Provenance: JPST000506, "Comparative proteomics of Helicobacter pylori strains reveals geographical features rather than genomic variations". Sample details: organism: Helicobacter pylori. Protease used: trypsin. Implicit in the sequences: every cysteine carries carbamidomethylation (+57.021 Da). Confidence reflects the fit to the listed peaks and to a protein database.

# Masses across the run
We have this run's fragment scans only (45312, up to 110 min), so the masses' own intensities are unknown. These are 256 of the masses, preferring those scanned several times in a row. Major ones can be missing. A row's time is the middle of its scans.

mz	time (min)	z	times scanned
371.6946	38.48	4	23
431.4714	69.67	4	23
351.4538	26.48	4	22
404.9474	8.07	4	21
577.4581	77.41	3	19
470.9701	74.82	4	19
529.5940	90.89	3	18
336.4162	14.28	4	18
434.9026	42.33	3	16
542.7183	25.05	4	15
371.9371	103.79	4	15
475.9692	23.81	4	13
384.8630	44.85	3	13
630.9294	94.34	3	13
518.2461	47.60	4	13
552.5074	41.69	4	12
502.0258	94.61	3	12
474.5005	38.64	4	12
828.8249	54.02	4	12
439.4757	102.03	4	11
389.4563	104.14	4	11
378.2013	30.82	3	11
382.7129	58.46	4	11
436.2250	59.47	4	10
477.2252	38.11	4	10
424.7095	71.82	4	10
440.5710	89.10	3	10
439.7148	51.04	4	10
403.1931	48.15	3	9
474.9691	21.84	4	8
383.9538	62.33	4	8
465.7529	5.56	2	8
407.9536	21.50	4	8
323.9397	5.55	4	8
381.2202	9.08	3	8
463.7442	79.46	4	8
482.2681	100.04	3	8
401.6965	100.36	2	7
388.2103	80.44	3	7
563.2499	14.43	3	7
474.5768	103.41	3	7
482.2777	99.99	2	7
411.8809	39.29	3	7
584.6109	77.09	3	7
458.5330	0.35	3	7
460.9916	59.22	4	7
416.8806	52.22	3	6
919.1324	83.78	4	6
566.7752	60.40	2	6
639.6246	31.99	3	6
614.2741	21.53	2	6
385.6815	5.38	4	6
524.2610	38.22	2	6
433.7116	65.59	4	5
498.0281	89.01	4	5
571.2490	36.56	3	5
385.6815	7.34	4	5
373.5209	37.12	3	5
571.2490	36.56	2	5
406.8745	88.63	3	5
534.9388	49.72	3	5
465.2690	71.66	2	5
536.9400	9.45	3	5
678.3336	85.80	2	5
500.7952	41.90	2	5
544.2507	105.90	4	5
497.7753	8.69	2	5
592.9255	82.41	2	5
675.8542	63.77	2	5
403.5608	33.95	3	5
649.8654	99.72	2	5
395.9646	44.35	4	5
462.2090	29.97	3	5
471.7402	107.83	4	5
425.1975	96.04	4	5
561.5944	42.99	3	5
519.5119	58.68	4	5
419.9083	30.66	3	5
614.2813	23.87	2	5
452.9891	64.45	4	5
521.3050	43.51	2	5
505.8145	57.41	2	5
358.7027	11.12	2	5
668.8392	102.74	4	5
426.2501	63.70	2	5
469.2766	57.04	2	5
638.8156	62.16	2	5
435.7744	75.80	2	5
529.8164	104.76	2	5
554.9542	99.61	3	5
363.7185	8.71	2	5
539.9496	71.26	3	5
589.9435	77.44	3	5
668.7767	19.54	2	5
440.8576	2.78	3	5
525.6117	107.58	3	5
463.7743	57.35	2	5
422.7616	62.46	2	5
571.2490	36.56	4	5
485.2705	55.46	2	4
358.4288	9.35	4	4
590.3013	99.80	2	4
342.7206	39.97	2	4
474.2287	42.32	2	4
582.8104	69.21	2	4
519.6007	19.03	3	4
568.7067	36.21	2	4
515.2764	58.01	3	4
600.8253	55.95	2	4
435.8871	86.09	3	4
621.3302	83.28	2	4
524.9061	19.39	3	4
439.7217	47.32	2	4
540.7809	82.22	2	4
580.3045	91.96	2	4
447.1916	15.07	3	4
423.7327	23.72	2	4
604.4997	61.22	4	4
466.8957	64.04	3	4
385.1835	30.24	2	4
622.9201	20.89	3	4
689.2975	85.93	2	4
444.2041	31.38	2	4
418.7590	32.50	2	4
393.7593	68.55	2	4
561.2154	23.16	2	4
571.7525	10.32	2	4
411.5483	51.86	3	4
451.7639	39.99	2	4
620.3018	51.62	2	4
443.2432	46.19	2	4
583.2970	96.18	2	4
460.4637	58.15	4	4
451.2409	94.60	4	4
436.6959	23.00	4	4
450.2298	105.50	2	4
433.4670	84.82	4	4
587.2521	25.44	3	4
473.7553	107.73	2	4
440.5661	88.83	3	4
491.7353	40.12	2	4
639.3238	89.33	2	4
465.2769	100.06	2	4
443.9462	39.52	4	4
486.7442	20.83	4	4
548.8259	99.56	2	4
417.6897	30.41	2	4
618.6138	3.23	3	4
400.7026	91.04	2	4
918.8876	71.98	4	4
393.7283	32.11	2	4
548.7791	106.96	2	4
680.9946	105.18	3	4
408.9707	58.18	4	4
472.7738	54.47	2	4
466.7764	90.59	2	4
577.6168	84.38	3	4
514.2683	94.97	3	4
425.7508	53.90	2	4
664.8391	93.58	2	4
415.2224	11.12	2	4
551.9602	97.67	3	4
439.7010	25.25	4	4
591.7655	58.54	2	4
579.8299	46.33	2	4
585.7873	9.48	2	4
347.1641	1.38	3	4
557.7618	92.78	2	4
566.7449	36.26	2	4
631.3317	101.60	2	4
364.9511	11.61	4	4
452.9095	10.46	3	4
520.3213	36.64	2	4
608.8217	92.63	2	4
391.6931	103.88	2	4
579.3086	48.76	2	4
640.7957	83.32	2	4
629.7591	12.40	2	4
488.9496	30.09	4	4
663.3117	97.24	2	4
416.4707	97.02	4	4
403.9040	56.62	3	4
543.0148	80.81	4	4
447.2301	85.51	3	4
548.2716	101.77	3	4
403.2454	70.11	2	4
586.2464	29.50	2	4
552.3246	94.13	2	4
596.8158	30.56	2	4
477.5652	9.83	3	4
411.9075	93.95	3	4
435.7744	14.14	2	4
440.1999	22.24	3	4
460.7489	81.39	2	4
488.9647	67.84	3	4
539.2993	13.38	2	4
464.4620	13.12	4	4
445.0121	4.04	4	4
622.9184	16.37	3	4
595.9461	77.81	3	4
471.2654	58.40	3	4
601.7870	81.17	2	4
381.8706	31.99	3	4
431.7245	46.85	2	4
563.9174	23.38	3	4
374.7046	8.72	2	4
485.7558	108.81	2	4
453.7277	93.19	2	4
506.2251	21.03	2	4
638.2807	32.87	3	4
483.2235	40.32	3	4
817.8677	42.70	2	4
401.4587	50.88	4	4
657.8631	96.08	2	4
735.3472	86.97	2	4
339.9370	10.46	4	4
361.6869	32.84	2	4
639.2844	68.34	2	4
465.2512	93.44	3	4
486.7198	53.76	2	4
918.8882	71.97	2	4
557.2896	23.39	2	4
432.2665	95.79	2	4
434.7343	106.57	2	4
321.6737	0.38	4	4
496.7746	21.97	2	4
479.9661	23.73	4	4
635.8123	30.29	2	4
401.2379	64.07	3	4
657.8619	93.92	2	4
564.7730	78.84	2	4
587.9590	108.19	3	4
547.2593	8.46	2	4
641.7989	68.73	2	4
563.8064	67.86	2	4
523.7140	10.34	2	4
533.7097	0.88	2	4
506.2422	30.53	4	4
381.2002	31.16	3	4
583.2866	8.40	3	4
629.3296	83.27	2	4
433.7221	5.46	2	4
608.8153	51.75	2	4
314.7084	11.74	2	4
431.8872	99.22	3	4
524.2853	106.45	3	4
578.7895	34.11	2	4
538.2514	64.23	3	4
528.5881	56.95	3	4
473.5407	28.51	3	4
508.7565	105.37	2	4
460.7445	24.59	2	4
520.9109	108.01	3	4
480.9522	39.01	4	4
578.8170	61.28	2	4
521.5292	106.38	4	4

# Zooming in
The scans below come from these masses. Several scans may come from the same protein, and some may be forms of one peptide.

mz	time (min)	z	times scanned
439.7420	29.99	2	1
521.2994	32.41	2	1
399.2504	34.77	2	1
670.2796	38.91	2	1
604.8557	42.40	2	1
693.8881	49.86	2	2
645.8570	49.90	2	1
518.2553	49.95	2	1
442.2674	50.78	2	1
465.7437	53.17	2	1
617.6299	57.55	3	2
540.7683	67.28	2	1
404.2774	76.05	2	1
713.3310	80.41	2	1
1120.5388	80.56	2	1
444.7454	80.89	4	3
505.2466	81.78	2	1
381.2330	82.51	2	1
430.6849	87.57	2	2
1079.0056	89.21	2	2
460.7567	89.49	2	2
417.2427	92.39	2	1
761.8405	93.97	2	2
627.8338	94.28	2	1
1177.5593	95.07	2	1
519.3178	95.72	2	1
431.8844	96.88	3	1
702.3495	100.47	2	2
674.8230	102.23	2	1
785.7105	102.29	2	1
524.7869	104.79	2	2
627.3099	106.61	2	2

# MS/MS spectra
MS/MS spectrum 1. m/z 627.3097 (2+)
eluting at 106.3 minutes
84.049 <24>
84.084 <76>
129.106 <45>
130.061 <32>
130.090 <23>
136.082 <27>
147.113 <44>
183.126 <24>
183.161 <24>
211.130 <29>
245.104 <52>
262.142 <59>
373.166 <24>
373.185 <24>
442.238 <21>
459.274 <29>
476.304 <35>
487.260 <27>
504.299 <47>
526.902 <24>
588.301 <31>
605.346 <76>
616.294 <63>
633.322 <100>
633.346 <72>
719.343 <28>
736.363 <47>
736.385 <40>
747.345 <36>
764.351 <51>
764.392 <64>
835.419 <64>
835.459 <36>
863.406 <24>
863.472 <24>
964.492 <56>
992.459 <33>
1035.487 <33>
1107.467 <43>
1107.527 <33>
Candidate: RALYEMVEDK
Match confidence: 0.99
Source protein: Chaperone protein ClpB (clpB, P71404)
Peak labels: 147.113 = y1, 262.142 = y2, 504.299 = b4, 633.346 = b5, 764.392 = b6, 863.472 = b7, 992.459 = b8, 1107.527 = b9, 129.106 = y1-H2O, 130.090 = y1-NH3, 373.166 = y3-H2O, 211.130 = b2-NH3, 487.260 = b4-NH3, 616.294 = b5-NH3, 747.345 = b6-NH3, 476.304 = a4, 605.346 = a5, 736.385 = a6, 835.459 = a7, 964.492 = a8, 84.084 = Imm-K-NH3

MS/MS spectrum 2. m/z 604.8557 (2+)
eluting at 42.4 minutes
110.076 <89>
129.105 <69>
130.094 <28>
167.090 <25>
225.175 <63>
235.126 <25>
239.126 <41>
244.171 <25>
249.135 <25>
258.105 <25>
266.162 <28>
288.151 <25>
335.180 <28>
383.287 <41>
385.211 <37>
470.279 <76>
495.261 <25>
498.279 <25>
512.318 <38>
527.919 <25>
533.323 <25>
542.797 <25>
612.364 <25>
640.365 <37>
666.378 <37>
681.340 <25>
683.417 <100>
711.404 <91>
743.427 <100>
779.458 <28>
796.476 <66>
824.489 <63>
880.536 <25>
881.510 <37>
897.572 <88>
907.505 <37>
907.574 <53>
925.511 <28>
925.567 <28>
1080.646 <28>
Candidate: RLLEQALTHK
Match confidence: 0.99
Source protein: Ribonuclease 3 (rnc, P56118)
Peak labels: 385.211 = y3, 470.279 = y8++, 383.287 = b3, 512.318 = b4, 640.365 = b5, 711.404 = b6, 824.489 = b7, 925.567 = b8, 266.162 = y2-H2O, 907.505 = b8-H2O, 683.417 = a6

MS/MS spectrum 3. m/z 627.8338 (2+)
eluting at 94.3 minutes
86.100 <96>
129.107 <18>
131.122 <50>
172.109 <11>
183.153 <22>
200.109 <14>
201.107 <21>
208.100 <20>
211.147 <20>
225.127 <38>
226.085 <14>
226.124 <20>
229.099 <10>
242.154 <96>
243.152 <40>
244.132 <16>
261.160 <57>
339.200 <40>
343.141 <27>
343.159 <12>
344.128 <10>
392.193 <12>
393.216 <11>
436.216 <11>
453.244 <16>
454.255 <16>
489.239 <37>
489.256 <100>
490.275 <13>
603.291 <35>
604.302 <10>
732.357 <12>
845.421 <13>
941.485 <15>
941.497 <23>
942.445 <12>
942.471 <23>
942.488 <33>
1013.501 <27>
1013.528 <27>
Candidate: IQAPLQ[+0.9840]NPMNK
Match confidence: 0.75
Other contenders: IQAPLQN[+0.9840]PMNK (prob. 0.20)
Source protein: Polyisoprenoid-binding protein (HK440_07125, A0A0J8GYW4)
Peak labels, taking the likeliest candidate: 261.160 = y2, 392.193 = y3, 489.256 = y4, 603.291 = y5, 732.357 = y6, 845.421 = y7, 942.471 = y8, 1013.501 = y9, 242.154 = b2, 244.132 = y2-NH3, 225.127 = b2-NH3, 393.216 = b4-NH3, 183.153 = internal PL-CO, 201.107 = internal PM-CO, 211.147 = internal PL, 229.099 = internal PM, 343.141 = internal NPM, 604.302 = y5 13C

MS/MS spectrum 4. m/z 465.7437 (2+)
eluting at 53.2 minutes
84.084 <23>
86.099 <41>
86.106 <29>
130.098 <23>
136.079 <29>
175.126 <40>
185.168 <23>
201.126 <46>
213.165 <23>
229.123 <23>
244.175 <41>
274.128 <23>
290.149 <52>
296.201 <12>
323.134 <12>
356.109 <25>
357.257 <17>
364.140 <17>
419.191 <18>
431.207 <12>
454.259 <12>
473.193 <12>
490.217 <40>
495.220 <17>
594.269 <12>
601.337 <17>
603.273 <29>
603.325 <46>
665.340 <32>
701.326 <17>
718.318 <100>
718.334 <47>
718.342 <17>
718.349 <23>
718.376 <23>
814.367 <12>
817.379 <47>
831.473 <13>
Candidate: VIDIAEDR
Match confidence: 0.99
Source protein: Carbamoyl phosphate synthase large chain (carB, Q9ZKT2)
Peak labels: 175.126 = y1, 290.149 = y2, 419.191 = y3, 490.217 = y4, 603.325 = y5, 718.334 = y6, 213.165 = b2, 473.193 = y4-NH3, 701.326 = y6-NH3, 814.367 = y7-NH3, 185.168 = a2, 86.099 = Imm-L/I

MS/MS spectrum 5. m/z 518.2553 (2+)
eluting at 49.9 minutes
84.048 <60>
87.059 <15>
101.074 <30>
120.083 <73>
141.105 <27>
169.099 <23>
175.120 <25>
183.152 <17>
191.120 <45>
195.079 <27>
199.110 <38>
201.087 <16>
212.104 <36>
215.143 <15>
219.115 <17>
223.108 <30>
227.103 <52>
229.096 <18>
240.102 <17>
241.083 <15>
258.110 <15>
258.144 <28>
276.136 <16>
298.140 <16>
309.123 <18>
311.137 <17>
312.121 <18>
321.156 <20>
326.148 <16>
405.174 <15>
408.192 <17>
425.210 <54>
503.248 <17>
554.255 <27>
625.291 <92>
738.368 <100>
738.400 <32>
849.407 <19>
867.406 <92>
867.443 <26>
Candidate: APELAESYR
Match confidence: 0.99
Source protein: Uncharacterized protein (EGW01_02080, A0A3N5D270)
Peak labels: 175.120 = y1, 425.210 = y3, 554.255 = y4, 625.291 = y5, 738.368 = y6, 867.406 = y7, 169.099 = b2, 298.140 = b3, 321.156 = y2-NH3, 408.192 = y3-NH3, 849.407 = y7-H2O, 141.105 = a2, 199.110 = internal PE-CO, 201.087 = internal AE, 227.103 = internal PE

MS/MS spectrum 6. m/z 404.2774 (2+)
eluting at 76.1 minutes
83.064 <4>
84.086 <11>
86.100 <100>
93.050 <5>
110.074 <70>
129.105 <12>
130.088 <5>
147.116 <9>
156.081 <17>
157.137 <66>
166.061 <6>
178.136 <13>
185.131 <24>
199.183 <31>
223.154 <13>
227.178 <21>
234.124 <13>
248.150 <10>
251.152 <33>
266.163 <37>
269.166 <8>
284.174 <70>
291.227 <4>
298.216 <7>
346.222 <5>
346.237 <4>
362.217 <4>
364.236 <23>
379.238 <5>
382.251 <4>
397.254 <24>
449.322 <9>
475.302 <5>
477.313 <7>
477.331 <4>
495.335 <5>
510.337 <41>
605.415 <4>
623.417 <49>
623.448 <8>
Candidate: ALILLHK
Match confidence: 0.75
Other contenders: ALLIIHK (prob. 0.20)
Source protein: Lipoprotein (C2842_08120, A0AAC8N3Q8)
Peak labels, taking the likeliest candidate: 147.116 = y1, 284.174 = y2, 397.254 = y3, 510.337 = y4, 623.417 = y5, 185.131 = b2, 298.216 = b3, 129.105 = y1-H2O, 130.088 = y1-NH3, 266.163 = y2-H2O, 157.137 = a2, 199.183 = internal LI-CO, 223.154 = internal LH-CO, 227.178 = internal LI, 251.152 = internal LH, 364.236 = internal LLH, 86.100 = Imm-L/I, 110.074 = Imm-H

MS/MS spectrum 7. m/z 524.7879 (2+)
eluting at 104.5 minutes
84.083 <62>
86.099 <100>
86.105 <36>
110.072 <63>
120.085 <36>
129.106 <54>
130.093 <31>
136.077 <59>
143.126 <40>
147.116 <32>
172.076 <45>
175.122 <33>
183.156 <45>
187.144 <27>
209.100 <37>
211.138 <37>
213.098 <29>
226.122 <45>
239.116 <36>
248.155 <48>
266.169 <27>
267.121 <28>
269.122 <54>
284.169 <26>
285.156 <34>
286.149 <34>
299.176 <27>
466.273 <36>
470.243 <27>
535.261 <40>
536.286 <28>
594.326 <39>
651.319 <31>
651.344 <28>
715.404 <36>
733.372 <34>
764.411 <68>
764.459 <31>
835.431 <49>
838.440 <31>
Candidate: NGIGIQVGYK
Match confidence: 0.90
Other contenders: NGLGIQVGYK (prob. 0.10)
Source protein: SabA N-terminal extracellular adhesion domain-containing protein (B0X41_03005, A0AB36KDY2)
Peak labels, taking the likeliest candidate: 147.116 = y1, 466.273 = y4, 594.326 = y5, 764.411 = y7, 172.076 = b2, 285.156 = b3, 129.106 = y1-H2O, 299.176 = internal GIQ, 84.083 = Imm-K-NH3, 86.099 = Imm-L/I, 136.077 = Imm-Y

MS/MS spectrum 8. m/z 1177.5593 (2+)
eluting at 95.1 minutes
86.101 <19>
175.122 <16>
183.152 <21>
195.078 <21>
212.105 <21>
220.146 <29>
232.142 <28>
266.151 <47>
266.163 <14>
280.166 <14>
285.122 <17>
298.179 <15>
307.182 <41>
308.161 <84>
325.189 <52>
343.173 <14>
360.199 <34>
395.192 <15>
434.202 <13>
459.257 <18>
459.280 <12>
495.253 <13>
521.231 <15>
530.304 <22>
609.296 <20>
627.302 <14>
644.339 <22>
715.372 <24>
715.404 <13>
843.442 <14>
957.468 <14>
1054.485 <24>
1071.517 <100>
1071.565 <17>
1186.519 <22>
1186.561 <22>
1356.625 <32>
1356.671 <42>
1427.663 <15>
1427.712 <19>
Candidate: NPISGSAVNSAGIDNNQANAVQGR
Match confidence: 0.99
Source protein: Outer membrane protein (BB406_06475, A0AAE5U887)
Peak labels: 175.122 = y1, 232.142 = y2, 360.199 = y3, 459.257 = y4, 530.304 = y5, 644.339 = y6, 715.372 = y7, 843.442 = y8, 957.468 = y9, 1071.517 = y10, 1186.561 = y11, 1356.671 = y13, 1427.712 = y14, 212.105 = b2, 325.189 = b3, 627.302 = b7, 343.173 = y3-NH3, 1054.485 = y10-NH3, 195.078 = b2-NH3, 307.182 = b3-H2O, 308.161 = b3-NH3, 395.192 = b4-NH3, 609.296 = b7-H2O, 280.166 = internal PIS-H2O, 298.179 = internal PIS

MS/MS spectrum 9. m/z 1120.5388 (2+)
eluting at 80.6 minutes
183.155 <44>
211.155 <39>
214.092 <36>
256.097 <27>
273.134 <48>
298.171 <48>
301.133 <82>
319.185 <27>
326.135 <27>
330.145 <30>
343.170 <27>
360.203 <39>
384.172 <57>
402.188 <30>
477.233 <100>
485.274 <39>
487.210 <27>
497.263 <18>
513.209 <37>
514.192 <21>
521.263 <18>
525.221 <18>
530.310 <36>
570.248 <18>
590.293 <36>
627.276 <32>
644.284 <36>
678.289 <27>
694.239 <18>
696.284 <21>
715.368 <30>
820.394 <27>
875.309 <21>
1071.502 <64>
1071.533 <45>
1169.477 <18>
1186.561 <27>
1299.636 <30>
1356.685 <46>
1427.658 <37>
Compared with scan 8, the neutral mass is about 114.04 Da lighter. Recurring here: scan 8's y3, y5, y7, y10, y11 and y13.
Candidate: PISGSAVNSAGIDNNQANAVQGR
Match confidence: 0.90
Source protein: Outer membrane protein (BB406_06475, A0AAE5U887)
Peak labels: 360.203 = y3, 530.310 = y5, 715.368 = y7, 1071.533 = y10, 1186.561 = y11, 1299.636 = y12, 1356.685 = y13, 1427.658 = y14, 298.171 = b3, 343.170 = y3-NH3, 183.155 = a2, 330.145 = internal NSAG

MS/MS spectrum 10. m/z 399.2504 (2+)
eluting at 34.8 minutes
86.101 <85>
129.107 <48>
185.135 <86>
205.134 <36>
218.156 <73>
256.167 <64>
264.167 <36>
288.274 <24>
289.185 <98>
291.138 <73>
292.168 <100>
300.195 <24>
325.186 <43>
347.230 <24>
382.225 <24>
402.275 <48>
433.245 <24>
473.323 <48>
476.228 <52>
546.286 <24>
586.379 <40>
Candidate: NPIALAAK
Match confidence: 0.99
Source protein: Uncharacterized protein (EC574_03590, A0A438ZKY1)
Peak labels: 218.156 = y2, 289.185 = y3, 402.275 = y4, 473.323 = y5, 586.379 = y6, 325.186 = b3, 256.167 = internal ALA

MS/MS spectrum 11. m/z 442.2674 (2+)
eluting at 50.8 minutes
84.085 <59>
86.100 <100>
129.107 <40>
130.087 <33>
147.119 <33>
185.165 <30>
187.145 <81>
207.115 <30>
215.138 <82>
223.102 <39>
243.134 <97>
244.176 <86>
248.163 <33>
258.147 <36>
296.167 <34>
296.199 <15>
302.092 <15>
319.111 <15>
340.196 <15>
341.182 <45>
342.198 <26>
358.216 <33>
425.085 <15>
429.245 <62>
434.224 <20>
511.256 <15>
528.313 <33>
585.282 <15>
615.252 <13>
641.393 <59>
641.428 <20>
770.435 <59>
Candidate: IELVANPK
Match confidence: 0.99
Source protein: Uncharacterized protein (EC574_03590, A0A438ZKY1)
Peak labels: 358.216 = y3, 429.245 = y4, 528.313 = y5, 641.393 = y6, 770.435 = y7, 243.134 = b2, 130.087 = y1-NH3, 340.196 = y3-H2O, 341.182 = y3-NH3, 86.100 = a1, 215.138 = a2, 342.198 = internal ELV

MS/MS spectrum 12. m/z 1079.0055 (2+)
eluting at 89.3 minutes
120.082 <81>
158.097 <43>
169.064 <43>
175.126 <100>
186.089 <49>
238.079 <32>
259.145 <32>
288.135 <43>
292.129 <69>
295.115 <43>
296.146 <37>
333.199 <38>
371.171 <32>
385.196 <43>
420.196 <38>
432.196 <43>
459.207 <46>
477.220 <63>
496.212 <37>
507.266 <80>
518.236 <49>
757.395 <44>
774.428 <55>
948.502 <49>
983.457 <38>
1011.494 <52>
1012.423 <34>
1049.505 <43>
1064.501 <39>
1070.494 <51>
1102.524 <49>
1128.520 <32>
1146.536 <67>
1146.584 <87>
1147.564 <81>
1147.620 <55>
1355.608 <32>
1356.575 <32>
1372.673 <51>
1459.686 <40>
Candidate: GQSGFFGSSRPTSSPAVSSGTR
Match confidence: 0.90
Source protein: UPF0323 lipoprotein HG562_01420 (HG562_01420, A0AAE7P620)
Peak labels: 175.126 = y1, 333.199 = y3, 507.266 = y5, 774.428 = y8, 948.502 = y10, 1049.505 = y11, 1146.584 = y12, 186.089 = b2, 477.220 = b5, 1011.494 = b10, 259.145 = y2-NH3, 757.395 = y8-NH3, 1372.673 = y14-NH3, 1459.686 = y15-NH3, 169.064 = b2-NH3, 459.207 = b5-H2O, 983.457 = b21-NH3++, 158.097 = a2, 1070.494 = precursor-NH3++, 420.196 = internal QSGF, 120.082 = Imm-F

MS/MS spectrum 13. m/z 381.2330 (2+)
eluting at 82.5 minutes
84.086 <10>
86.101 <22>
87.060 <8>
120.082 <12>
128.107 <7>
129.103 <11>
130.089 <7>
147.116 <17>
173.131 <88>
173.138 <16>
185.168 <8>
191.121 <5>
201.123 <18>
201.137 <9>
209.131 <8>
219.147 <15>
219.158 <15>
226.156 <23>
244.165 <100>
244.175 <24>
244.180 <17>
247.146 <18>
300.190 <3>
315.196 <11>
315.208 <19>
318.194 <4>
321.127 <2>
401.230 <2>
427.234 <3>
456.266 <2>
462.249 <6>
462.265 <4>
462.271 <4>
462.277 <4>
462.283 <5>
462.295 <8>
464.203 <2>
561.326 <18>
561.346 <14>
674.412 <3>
Candidate: SLVFAPK
Match confidence: 0.99
Source protein: Dihydroorotate dehydrogenase (quinone) (pyrD, O25655)
Peak labels: 147.116 = y1, 244.165 = y2, 315.208 = y3, 462.271 = y4, 561.346 = y5, 674.412 = y6, 201.123 = b2, 300.190 = b3, 129.103 = y1-H2O, 130.089 = y1-NH3, 226.156 = y2-H2O, 173.131 = a2, 219.147 = internal VF-CO, 247.146 = internal VF, 120.082 = Imm-F

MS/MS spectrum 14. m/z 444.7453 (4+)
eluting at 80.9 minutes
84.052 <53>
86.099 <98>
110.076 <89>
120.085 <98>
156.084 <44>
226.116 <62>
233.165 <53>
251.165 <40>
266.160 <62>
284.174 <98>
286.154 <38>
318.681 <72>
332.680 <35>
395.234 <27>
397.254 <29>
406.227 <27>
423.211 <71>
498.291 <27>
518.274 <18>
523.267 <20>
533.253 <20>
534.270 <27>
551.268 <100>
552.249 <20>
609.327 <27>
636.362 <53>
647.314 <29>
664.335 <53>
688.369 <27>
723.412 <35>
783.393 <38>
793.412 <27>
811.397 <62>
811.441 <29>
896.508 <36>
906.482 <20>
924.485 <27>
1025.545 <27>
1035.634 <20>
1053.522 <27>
Candidate: ERHQLFLEPQTIHK
Match confidence: 0.99
Source protein: tRNA uridine 5-carboxymethylaminomethyl modification enzyme MnmG (mnmG, Q9ZML9)
Peak labels: 284.174 = y2, 397.254 = y3, 498.291 = y4, 723.412 = y6, 286.154 = b2, 423.211 = b3, 551.268 = b4, 664.335 = b5, 332.680 = b5++, 811.441 = b6, 406.227 = b6++, 924.485 = b7, 1053.522 = b8, 266.160 = y2-H2O, 609.327 = y5-NH3, 533.253 = b4-H2O, 647.314 = b5-NH3, 793.412 = b6-H2O, 906.482 = b7-H2O, 518.274 = b8-H2O++, 523.267 = a4, 636.362 = a5, 896.508 = a7, 1025.545 = a8, 226.116 = internal PQ, 86.099 = Imm-L/I

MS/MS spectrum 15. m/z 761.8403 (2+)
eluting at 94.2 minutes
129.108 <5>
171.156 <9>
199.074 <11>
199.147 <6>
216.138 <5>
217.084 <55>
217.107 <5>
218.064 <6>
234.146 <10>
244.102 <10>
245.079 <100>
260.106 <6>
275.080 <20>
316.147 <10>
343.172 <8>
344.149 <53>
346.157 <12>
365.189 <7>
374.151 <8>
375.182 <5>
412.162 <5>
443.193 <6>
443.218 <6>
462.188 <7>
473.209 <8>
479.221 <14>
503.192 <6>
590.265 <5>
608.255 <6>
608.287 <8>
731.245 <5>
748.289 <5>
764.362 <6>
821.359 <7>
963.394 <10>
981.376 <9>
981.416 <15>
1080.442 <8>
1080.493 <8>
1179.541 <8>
Candidate: DEVVVCGGVENMSK
Match confidence: 0.99
Source protein: Acetyl-CoA acetyltransferase (thlA, A0AAD1DAX2)
Peak labels: 234.146 = y2, 365.189 = y3, 479.221 = y4, 608.287 = y5, 764.362 = y7, 981.416 = y9, 1080.493 = y10, 1179.541 = y11, 245.079 = b2, 344.149 = b3, 443.218 = b4, 216.138 = y2-H2O, 963.394 = y9-H2O, 217.084 = a2, 316.147 = a3, 199.147 = internal VV, 218.064 = internal CG, 260.106 = internal VC, 275.080 = internal CGG, 374.151 = internal VCGG

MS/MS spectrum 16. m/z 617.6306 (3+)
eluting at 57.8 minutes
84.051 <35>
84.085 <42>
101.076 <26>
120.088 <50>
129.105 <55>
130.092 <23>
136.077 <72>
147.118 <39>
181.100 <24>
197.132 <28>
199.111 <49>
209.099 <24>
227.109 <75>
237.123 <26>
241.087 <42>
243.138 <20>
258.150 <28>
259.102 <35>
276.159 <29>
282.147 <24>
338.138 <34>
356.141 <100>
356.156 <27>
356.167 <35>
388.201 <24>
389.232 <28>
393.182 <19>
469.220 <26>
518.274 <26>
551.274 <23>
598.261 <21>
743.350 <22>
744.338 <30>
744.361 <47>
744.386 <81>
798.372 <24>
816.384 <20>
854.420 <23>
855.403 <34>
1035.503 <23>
Candidate: MKQEPTTYQPEEIEK
Match confidence: 0.99
Source protein: Valine--tRNA ligase (valS, P56000)
Peak labels: 147.118 = y1, 276.159 = y2, 389.232 = y3, 518.274 = y4, 744.386 = y6, 1035.503 = y8, 388.201 = b3, 816.384 = b7, 129.105 = y1-H2O, 258.150 = y2-H2O, 854.420 = y7-H2O, 855.403 = y7-NH3, 798.372 = b7-H2O, 338.138 = internal PEE-H2O, 356.141 = internal PEE, 393.182 = internal TYQ, 136.077 = Imm-Y

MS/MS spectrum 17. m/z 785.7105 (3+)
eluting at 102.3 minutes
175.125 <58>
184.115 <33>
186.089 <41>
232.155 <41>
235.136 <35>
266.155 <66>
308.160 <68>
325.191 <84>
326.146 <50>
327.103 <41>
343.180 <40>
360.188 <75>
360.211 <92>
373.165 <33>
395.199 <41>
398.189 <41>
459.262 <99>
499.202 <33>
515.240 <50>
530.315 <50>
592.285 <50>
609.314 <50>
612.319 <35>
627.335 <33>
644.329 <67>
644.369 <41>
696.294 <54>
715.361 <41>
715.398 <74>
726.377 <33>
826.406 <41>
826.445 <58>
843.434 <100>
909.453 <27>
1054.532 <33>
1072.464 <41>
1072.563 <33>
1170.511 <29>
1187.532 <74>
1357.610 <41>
Compared with scan 8, this peptide measures about 1.01 Da heavier. Shared peaks include scan 8's b3, y1, y4, y5, y6 and y8.
Candidate: NPISGSAVNSAGIDNN[+0.9840]QANAVQGR
Match confidence: 0.70
Other contenders: NPISGSAVNSAGIDN[+0.9840]NQANAVQGR (prob. 0.25)
Source protein: Outer membrane protein (BB406_06475, A0AAE5U887)
Peak labels, taking the likeliest candidate: 175.125 = y1, 360.188 = y3, 459.262 = y4, 530.315 = y5, 644.329 = y6, 715.398 = y7, 843.434 = y8, 1187.532 = y11, 1357.610 = y13, 1072.563 = y22++, 325.191 = b3, 726.377 = b8, 343.180 = y3-NH3, 627.335 = y6-NH3, 826.406 = y8-NH3, 1170.511 = y11-NH3, 308.160 = b3-NH3, 395.199 = b4-NH3, 609.314 = b7-H2O, 909.453 = b10-H2O, 186.089 = internal AN

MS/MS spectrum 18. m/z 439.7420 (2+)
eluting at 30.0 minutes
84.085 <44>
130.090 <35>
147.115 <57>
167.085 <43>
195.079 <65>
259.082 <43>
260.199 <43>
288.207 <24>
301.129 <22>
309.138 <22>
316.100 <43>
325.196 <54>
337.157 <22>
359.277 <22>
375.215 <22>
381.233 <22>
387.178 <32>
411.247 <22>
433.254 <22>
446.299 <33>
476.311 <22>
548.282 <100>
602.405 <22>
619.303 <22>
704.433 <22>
Candidate: EM[+15.9949]GVSVLK
Match confidence: 0.85
Source protein: a variant or close relative of Acetyl-CoA acetyltransferase (thlA, A0AAD1DAX2)
Peak labels: 147.115 = y1, 260.199 = y2, 359.277 = y3, 446.299 = y4, 602.405 = y6, 375.215 = y7++, 619.303 = b6, 130.090 = y1-NH3, 259.082 = b2-H2O, 316.100 = b3-H2O

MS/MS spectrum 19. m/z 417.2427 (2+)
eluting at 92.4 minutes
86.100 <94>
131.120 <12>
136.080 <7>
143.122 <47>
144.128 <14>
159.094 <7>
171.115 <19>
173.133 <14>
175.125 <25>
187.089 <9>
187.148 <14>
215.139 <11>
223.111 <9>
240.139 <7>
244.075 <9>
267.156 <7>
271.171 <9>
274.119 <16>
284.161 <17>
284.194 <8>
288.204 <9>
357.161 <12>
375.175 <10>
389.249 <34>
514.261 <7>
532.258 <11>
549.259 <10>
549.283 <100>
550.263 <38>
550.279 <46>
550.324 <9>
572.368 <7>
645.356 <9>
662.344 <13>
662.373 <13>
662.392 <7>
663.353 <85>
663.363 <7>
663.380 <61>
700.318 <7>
Candidate: GLLCTIR selected as M+1
Match confidence: 0.75
Other contenders: IGLCTIR selected as M+1 (prob. 0.20)
Source protein: Dual-specificity RNA methyltransferase RlmN (rlmN, O25970), if the peptide is right
Peak labels, taking the likeliest candidate: 175.125 = y1, 288.204 = y2, 389.249 = y3, 549.283 = y4, 662.373 = y5, 171.115 = b2, 284.194 = b3, 271.171 = y2-NH3, 532.258 = y4-NH3, 645.356 = y5-NH3, 143.122 = a2, 357.161 = internal LCT-H2O, 375.175 = internal LCT, 144.128 = a2 13C, 550.279 = y4 13C

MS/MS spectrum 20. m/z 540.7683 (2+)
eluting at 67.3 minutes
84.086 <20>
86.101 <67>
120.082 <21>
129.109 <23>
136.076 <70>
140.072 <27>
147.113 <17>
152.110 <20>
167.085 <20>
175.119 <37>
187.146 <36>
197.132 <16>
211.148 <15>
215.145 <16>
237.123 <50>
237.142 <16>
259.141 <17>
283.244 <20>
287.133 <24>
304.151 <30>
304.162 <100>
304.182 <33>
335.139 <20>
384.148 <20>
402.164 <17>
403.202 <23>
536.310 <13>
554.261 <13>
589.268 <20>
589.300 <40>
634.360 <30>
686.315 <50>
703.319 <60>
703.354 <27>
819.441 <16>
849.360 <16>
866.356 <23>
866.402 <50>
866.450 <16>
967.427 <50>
Candidate: LTYNGLDER
Match confidence: 0.99
Source protein: Flagellar L-ring protein (flgH, O25092)
Peak labels: 175.119 = y1, 304.162 = y2, 589.300 = y5, 703.354 = y6, 866.402 = y7, 967.427 = y8, 215.145 = b2, 287.133 = y2-NH3, 402.164 = y3-NH3, 686.315 = y6-NH3, 849.360 = y7-NH3, 197.132 = b2-H2O, 187.146 = a2, 335.139 = internal YNG, 136.076 = Imm-Y

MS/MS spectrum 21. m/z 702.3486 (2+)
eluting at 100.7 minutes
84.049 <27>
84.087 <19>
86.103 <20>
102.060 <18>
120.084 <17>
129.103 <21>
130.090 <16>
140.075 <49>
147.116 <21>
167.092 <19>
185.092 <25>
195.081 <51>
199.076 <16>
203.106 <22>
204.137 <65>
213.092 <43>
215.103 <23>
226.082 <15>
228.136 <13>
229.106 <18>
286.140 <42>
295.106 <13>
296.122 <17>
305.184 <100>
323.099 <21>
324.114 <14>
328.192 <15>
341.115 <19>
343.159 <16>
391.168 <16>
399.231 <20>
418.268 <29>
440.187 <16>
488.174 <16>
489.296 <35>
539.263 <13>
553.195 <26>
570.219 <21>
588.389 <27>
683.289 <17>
Candidate: ETENNLDVAITGK
Match confidence: 0.99
Source protein: Flagellar basal-body rod protein FlgG (flgG, A0A3G5AM91)
Peak labels: 147.116 = y1, 204.137 = y2, 305.184 = y3, 418.268 = y4, 489.296 = y5, 588.389 = y6, 129.103 = y1-H2O, 130.090 = y1-NH3, 213.092 = b2-H2O, 570.219 = b5-H2O, 683.289 = b6-H2O, 203.106 = a2, 286.140 = internal DVA, 328.192 = internal LDV, 399.231 = internal LDVA

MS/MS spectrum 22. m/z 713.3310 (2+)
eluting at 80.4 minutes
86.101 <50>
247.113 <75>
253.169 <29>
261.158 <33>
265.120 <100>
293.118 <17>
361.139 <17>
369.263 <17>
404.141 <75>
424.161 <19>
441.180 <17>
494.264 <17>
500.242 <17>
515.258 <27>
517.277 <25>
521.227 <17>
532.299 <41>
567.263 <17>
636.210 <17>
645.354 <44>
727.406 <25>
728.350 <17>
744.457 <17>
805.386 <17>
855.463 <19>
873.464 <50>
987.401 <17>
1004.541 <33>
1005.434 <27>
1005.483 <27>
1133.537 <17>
Candidate: EYEMEVIRDNK
Match confidence: 0.99
Source protein: a variant or close relative of Carbamoyl phosphate synthase large chain (carB, Q9ZKT2)
Peak labels: 261.158 = y2, 532.299 = y4, 645.354 = y5, 744.457 = y6, 873.464 = y7, 1004.541 = y8, 1133.537 = y9, 567.263 = y9++, 293.118 = b2, 515.258 = y4-NH3, 727.406 = y6-NH3, 855.463 = y7-H2O, 494.264 = y8-NH3++, 404.141 = b3-H2O, 265.120 = a2, 369.263 = internal VIR, 424.161 = internal YEM

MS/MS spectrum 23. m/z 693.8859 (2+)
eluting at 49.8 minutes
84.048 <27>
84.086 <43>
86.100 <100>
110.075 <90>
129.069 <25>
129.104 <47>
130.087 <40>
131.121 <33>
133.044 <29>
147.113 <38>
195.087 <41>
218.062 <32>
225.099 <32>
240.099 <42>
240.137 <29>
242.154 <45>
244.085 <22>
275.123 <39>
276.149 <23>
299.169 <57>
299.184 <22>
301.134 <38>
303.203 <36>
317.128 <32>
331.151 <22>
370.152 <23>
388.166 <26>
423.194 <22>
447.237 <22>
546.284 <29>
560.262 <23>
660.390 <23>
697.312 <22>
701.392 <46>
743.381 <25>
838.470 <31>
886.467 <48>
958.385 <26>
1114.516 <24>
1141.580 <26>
Candidate: LQGIHHGVELGVK
Match confidence: 0.99
Source protein: Outer membrane protein (F7218_00640, A0A7K1NYW6)
Peak labels: 147.113 = y1, 303.203 = y3, 701.392 = y7, 838.470 = y8, 242.154 = b2, 299.169 = b3, 743.381 = b7, 1141.580 = b11, 129.104 = y1-H2O, 130.087 = y1-NH3, 423.194 = internal HGVE

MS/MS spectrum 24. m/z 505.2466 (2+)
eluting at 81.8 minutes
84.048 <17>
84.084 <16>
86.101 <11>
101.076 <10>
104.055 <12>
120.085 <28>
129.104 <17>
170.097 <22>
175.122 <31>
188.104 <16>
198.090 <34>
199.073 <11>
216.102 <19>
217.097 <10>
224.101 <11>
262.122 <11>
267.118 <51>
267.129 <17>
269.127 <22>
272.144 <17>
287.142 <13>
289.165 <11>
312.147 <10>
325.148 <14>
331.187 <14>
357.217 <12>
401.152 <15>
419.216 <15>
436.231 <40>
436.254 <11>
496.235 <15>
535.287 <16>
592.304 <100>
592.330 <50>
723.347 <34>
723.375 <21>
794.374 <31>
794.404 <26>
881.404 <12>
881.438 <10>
Candidate: QSAMGVFNR
Match confidence: 0.99
Source protein: a variant or close relative of Glycolate oxidase subunit GlcD (glcD, A0A0L0Q0W2)
Peak labels: 175.122 = y1, 289.165 = y2, 436.231 = y3, 535.287 = y4, 592.330 = y5, 723.347 = y6, 794.404 = y7, 881.438 = y8, 216.102 = b2, 287.142 = b3, 272.144 = y2-NH3, 419.216 = y3-NH3, 198.090 = b2-H2O, 199.073 = b2-NH3, 269.127 = b3-H2O, 401.152 = b4-NH3, 101.076 = a1, 188.104 = a2, 496.235 = precursor-H2O++, 262.122 = internal FN, 84.048 = Imm-Q-NH3, 104.055 = Imm-M, 120.085 = Imm-F

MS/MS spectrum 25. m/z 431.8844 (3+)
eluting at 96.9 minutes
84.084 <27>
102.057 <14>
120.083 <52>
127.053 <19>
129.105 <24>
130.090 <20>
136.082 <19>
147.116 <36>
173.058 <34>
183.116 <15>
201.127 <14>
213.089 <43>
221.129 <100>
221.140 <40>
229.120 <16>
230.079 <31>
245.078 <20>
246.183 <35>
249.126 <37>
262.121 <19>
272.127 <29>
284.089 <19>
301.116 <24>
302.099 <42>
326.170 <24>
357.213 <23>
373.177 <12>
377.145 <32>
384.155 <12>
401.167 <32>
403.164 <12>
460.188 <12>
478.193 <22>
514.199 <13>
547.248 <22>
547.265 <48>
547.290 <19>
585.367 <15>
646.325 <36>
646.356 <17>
Candidate: TFNDAVVGDEVK
Match confidence: 0.99
Source protein: Polyisoprenoid-binding protein (HK440_07125, A0A0J8GYW4)
Peak labels: 147.116 = y1, 246.183 = y2, 547.265 = y5, 646.356 = y6, 249.126 = b2, 478.193 = b4, 129.105 = y1-H2O, 130.090 = y1-NH3, 357.213 = y3-H2O, 460.188 = b4-H2O, 221.129 = a2, 272.127 = internal VGD, 284.089 = internal GDE-H2O, 301.116 = internal NDA, 302.099 = internal GDE, 377.145 = internal FND, 401.167 = internal VGDE, 84.084 = Imm-K-NH3, 102.057 = Imm-E, 120.083 = Imm-F

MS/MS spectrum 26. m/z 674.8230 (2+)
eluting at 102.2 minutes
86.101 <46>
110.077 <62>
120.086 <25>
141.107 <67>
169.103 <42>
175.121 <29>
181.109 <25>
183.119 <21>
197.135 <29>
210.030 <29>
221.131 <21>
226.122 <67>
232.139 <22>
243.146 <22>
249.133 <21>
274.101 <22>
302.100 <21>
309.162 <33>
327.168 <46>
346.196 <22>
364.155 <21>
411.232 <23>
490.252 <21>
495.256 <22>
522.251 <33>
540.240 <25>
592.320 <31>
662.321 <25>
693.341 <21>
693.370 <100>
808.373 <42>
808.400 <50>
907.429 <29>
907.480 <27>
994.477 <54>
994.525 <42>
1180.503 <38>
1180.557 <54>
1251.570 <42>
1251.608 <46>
Candidate: PAGESVDTFVNGR
Match confidence: 0.99
Source protein: Flagellar motor switch protein FliN (B0X64_01125, A0A083YFY6)
Peak labels: 175.121 = y1, 232.139 = y2, 346.196 = y3, 592.320 = y5, 693.370 = y6, 808.400 = y7, 907.480 = y8, 994.477 = y9, 1180.557 = y11, 1251.608 = y12, 169.103 = b2, 226.122 = b3, 141.107 = a2, 274.101 = internal GES, 364.155 = internal DTF

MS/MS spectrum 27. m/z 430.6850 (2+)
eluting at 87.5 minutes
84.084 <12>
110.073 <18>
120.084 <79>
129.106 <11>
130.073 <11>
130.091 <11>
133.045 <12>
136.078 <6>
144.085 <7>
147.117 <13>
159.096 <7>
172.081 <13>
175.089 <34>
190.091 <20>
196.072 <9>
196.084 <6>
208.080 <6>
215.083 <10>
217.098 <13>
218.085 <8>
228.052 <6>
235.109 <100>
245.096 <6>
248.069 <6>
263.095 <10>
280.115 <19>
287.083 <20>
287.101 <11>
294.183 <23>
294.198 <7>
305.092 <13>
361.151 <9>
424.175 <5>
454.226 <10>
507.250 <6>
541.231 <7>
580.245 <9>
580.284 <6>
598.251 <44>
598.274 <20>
Candidate: DFGSCFK
Match confidence: 0.95
Source protein: a variant or close relative of Tryptophan--tRNA ligase (trpS, A0A496H202)
Peak labels: 147.117 = y1, 294.183 = y2, 454.226 = y3, 541.231 = y4, 598.274 = y5, 263.095 = b2, 129.106 = y1-H2O, 130.091 = y1-NH3, 580.245 = y5-H2O, 245.096 = b2-H2O, 235.109 = a2, 248.069 = internal SC, 287.083 = internal GSC-H2O, 305.092 = internal GSC, 84.084 = Imm-K-NH3, 120.084 = Imm-F, 133.045 = Imm-C(cam)

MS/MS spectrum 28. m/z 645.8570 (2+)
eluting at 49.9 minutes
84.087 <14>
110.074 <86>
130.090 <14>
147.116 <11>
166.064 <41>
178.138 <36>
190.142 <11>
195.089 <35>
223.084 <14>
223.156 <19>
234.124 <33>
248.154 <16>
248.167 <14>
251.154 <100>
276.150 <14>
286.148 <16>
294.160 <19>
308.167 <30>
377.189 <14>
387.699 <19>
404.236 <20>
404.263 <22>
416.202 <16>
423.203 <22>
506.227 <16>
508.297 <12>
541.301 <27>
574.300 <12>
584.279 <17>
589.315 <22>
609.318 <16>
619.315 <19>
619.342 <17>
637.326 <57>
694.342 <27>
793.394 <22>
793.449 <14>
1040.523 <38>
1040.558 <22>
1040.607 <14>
Candidate: IHGDLTLHGVTK
Match confidence: 0.99
Source protein: Polyisoprenoid-binding protein (HK440_07125, A0A0J8GYW4)
Peak labels: 147.116 = y1, 248.154 = y2, 404.263 = y4, 541.301 = y5, 1040.558 = y10, 589.315 = y11++, 251.154 = b2, 308.167 = b3, 423.203 = b4, 637.326 = b6, 130.090 = y1-NH3, 619.315 = b6-H2O, 223.156 = a2

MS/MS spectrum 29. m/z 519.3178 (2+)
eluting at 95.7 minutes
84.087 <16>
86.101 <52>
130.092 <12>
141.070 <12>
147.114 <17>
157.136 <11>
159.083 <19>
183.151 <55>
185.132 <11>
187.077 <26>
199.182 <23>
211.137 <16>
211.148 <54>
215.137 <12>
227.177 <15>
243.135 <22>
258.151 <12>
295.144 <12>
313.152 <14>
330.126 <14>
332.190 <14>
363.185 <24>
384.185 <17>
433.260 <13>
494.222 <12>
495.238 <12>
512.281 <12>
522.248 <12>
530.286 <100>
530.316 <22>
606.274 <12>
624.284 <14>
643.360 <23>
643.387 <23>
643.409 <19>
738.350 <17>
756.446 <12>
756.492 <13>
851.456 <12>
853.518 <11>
Candidate: IAPLLPTNAK
Match confidence: 0.99
Source protein: Uncharacterized protein (EC574_03590, A0A438ZKY1)
Peak labels: 147.114 = y1, 332.190 = y3, 530.286 = y5, 643.387 = y6, 756.446 = y7, 853.518 = y8, 185.132 = b2, 512.281 = y5-H2O, 157.136 = a2, 295.144 = internal PTN-H2O, 313.152 = internal PTN, 384.185 = internal PTNA

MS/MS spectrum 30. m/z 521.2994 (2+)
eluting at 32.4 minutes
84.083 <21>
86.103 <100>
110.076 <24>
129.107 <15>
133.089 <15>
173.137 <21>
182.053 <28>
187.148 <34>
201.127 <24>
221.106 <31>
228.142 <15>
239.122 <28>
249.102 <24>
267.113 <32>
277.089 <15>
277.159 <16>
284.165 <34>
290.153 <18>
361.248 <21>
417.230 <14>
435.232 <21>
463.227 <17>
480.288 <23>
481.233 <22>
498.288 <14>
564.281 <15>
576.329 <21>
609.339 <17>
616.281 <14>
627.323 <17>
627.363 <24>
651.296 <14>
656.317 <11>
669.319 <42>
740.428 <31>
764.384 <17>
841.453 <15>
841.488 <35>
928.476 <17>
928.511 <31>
Candidate: ISTLEHTLK
Match confidence: 0.99
Source protein: Mechanosensitive ion channel family protein (AM496_00570, A0ABD4B8D3)
Peak labels: 361.248 = y3, 498.288 = y4, 627.363 = y5, 740.428 = y6, 841.488 = y7, 928.511 = y8, 201.127 = b2, 129.107 = y1-H2O, 480.288 = y4-H2O, 609.339 = y5-H2O, 284.165 = b3-H2O, 764.384 = b7-H2O, 84.083 = Imm-K-NH3

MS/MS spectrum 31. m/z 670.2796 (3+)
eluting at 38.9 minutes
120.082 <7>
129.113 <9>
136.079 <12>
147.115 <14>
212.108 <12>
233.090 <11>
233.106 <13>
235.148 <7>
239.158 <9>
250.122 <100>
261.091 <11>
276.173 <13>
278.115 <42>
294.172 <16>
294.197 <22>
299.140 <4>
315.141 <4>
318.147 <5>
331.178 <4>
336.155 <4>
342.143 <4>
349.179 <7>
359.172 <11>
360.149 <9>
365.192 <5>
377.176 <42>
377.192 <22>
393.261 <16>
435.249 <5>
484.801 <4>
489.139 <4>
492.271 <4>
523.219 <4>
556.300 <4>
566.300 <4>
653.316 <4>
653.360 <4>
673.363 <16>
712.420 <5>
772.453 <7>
Candidate: unidentified

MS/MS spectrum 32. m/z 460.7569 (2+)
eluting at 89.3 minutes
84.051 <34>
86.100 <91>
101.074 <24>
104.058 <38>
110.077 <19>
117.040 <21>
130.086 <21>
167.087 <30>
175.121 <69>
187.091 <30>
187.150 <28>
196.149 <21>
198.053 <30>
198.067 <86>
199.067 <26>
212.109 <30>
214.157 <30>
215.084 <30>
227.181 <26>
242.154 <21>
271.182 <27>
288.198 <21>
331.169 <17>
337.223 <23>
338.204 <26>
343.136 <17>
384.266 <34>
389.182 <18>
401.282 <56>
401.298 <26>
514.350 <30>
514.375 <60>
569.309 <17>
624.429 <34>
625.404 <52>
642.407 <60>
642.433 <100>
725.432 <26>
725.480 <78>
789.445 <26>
Candidate: MM[+15.9949]QILIR
Match confidence: 0.65
Other contenders: M[+15.9949]MQILIR (prob. 0.35)
Source protein: Chaperone protein ClpB (clpB, P71404)
Peak labels, taking the likeliest candidate: 175.121 = y1, 288.198 = y2, 401.282 = y3, 514.375 = y4, 642.433 = y5, 789.445 = y6, 271.182 = y2-NH3, 384.266 = y3-NH3, 625.404 = y5-NH3, 215.084 = b2-CH4SO, 569.309 = b5-CH4SO, 389.182 = internal M[+15.9949]QI

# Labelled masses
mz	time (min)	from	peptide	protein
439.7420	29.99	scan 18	EM[+15.9949]GVSVLK	a variant or close relative of thlA
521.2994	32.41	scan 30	ISTLEHTLK	Mechanosensitive ion channel family protein (A0ABD4B8D3)
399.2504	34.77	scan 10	NPIALAAK	Uncharacterized protein (A0A438ZKY1)
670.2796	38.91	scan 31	unassigned	-
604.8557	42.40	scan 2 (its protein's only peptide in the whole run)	RLLEQALTHK	rnc (rests on one peptide)
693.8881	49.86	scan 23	LQGIHHGVELGVK	Outer membrane protein (A0A7K1NYW6)
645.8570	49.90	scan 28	IHGDLTLHGVTK	Polyisoprenoid-binding protein (A0A0J8GYW4)
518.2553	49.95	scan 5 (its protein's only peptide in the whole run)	APELAESYR	Uncharacterized protein (A0A3N5D270) (rests on one peptide)
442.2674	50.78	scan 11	IELVANPK	Uncharacterized protein (A0A438ZKY1)
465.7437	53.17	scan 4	VIDIAEDR	carB
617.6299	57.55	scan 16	MKQEPTTYQPEEIEK	valS
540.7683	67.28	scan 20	LTYNGLDER	flgH
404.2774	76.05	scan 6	ALILLHK (I or L uncertain)	Lipoprotein (A0AAC8N3Q8)
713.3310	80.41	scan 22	EYEMEVIRDNK	a variant or close relative of carB
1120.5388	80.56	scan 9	PISGSAVNSAGIDNNQANAVQGR	Outer membrane protein (A0AAE5U887)
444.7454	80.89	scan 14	ERHQLFLEPQTIHK	mnmG
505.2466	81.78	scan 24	QSAMGVFNR	a variant or close relative of glcD
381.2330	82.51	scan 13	SLVFAPK	pyrD
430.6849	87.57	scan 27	DFGSCFK	a variant or close relative of trpS
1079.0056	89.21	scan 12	GQSGFFGSSRPTSSPAVSSGTR	UPF0323 lipoprotein HG562_01420 (A0AAE7P620)
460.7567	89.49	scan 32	MM[+15.9949]QILIR (site uncertain)	clpB
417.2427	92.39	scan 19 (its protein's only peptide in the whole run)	GLLCTIR selected as M+1 (uncertain)	rlmN, if the peptide is right (rests on one peptide)
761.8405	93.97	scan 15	DEVVVCGGVENMSK	thlA
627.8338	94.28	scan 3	IQAPLQ[+0.9840]NPMNK (site uncertain)	Polyisoprenoid-binding protein (A0A0J8GYW4)
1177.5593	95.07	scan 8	NPISGSAVNSAGIDNNQANAVQGR	Outer membrane protein (A0AAE5U887)
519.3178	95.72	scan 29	IAPLLPTNAK	Uncharacterized protein (A0A438ZKY1)
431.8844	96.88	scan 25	TFNDAVVGDEVK	Polyisoprenoid-binding protein (A0A0J8GYW4)
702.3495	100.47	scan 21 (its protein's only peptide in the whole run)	ETENNLDVAITGK	flgG (rests on one peptide)
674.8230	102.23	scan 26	PAGESVDTFVNGR	Flagellar motor switch protein FliN (A0A083YFY6)
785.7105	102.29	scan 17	NPISGSAVNSAGIDNN[+0.9840]QANAVQGR (site uncertain)	Outer membrane protein (A0AAE5U887)
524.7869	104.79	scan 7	NGIGIQVGYK	SabA N-terminal extracellular adhesion domain-containing protein (A0AB36KDY2)
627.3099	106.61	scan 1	RALYEMVEDK	clpB

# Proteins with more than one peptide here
- Scans 1 and 32: 2 peptides of Chaperone protein ClpB (clpB, P71404). These scans cover residues 188-194 and 817-826 of its 856 residues.
- Scans 3, 25 and 28: 3 peptides of Polyisoprenoid-binding protein (HK440_07125, A0A0J8GYW4). These scans cover residues 110-121, 129-139 and 161-172 of its 182 residues.
- Scans 4 and 22: 2 peptides of Carbamoyl phosphate synthase large chain (carB, Q9ZKT2) or of its close relatives.
- Scans 8, 9 and 17: 2 peptides of Outer membrane protein (BB406_06475, A0AAE5U887). These scans cover residues 281-304 of its 517 residues.
- Scans 10, 11 and 29: 3 peptides of Uncharacterized protein (EC574_03590, A0A438ZKY1). These scans cover residues 61-68, 98-105 and 118-127 of its 194 residues.
- Scans 15 and 18: 2 peptides of Acetyl-CoA acetyltransferase (thlA, A0AAD1DAX2) or of its close relatives.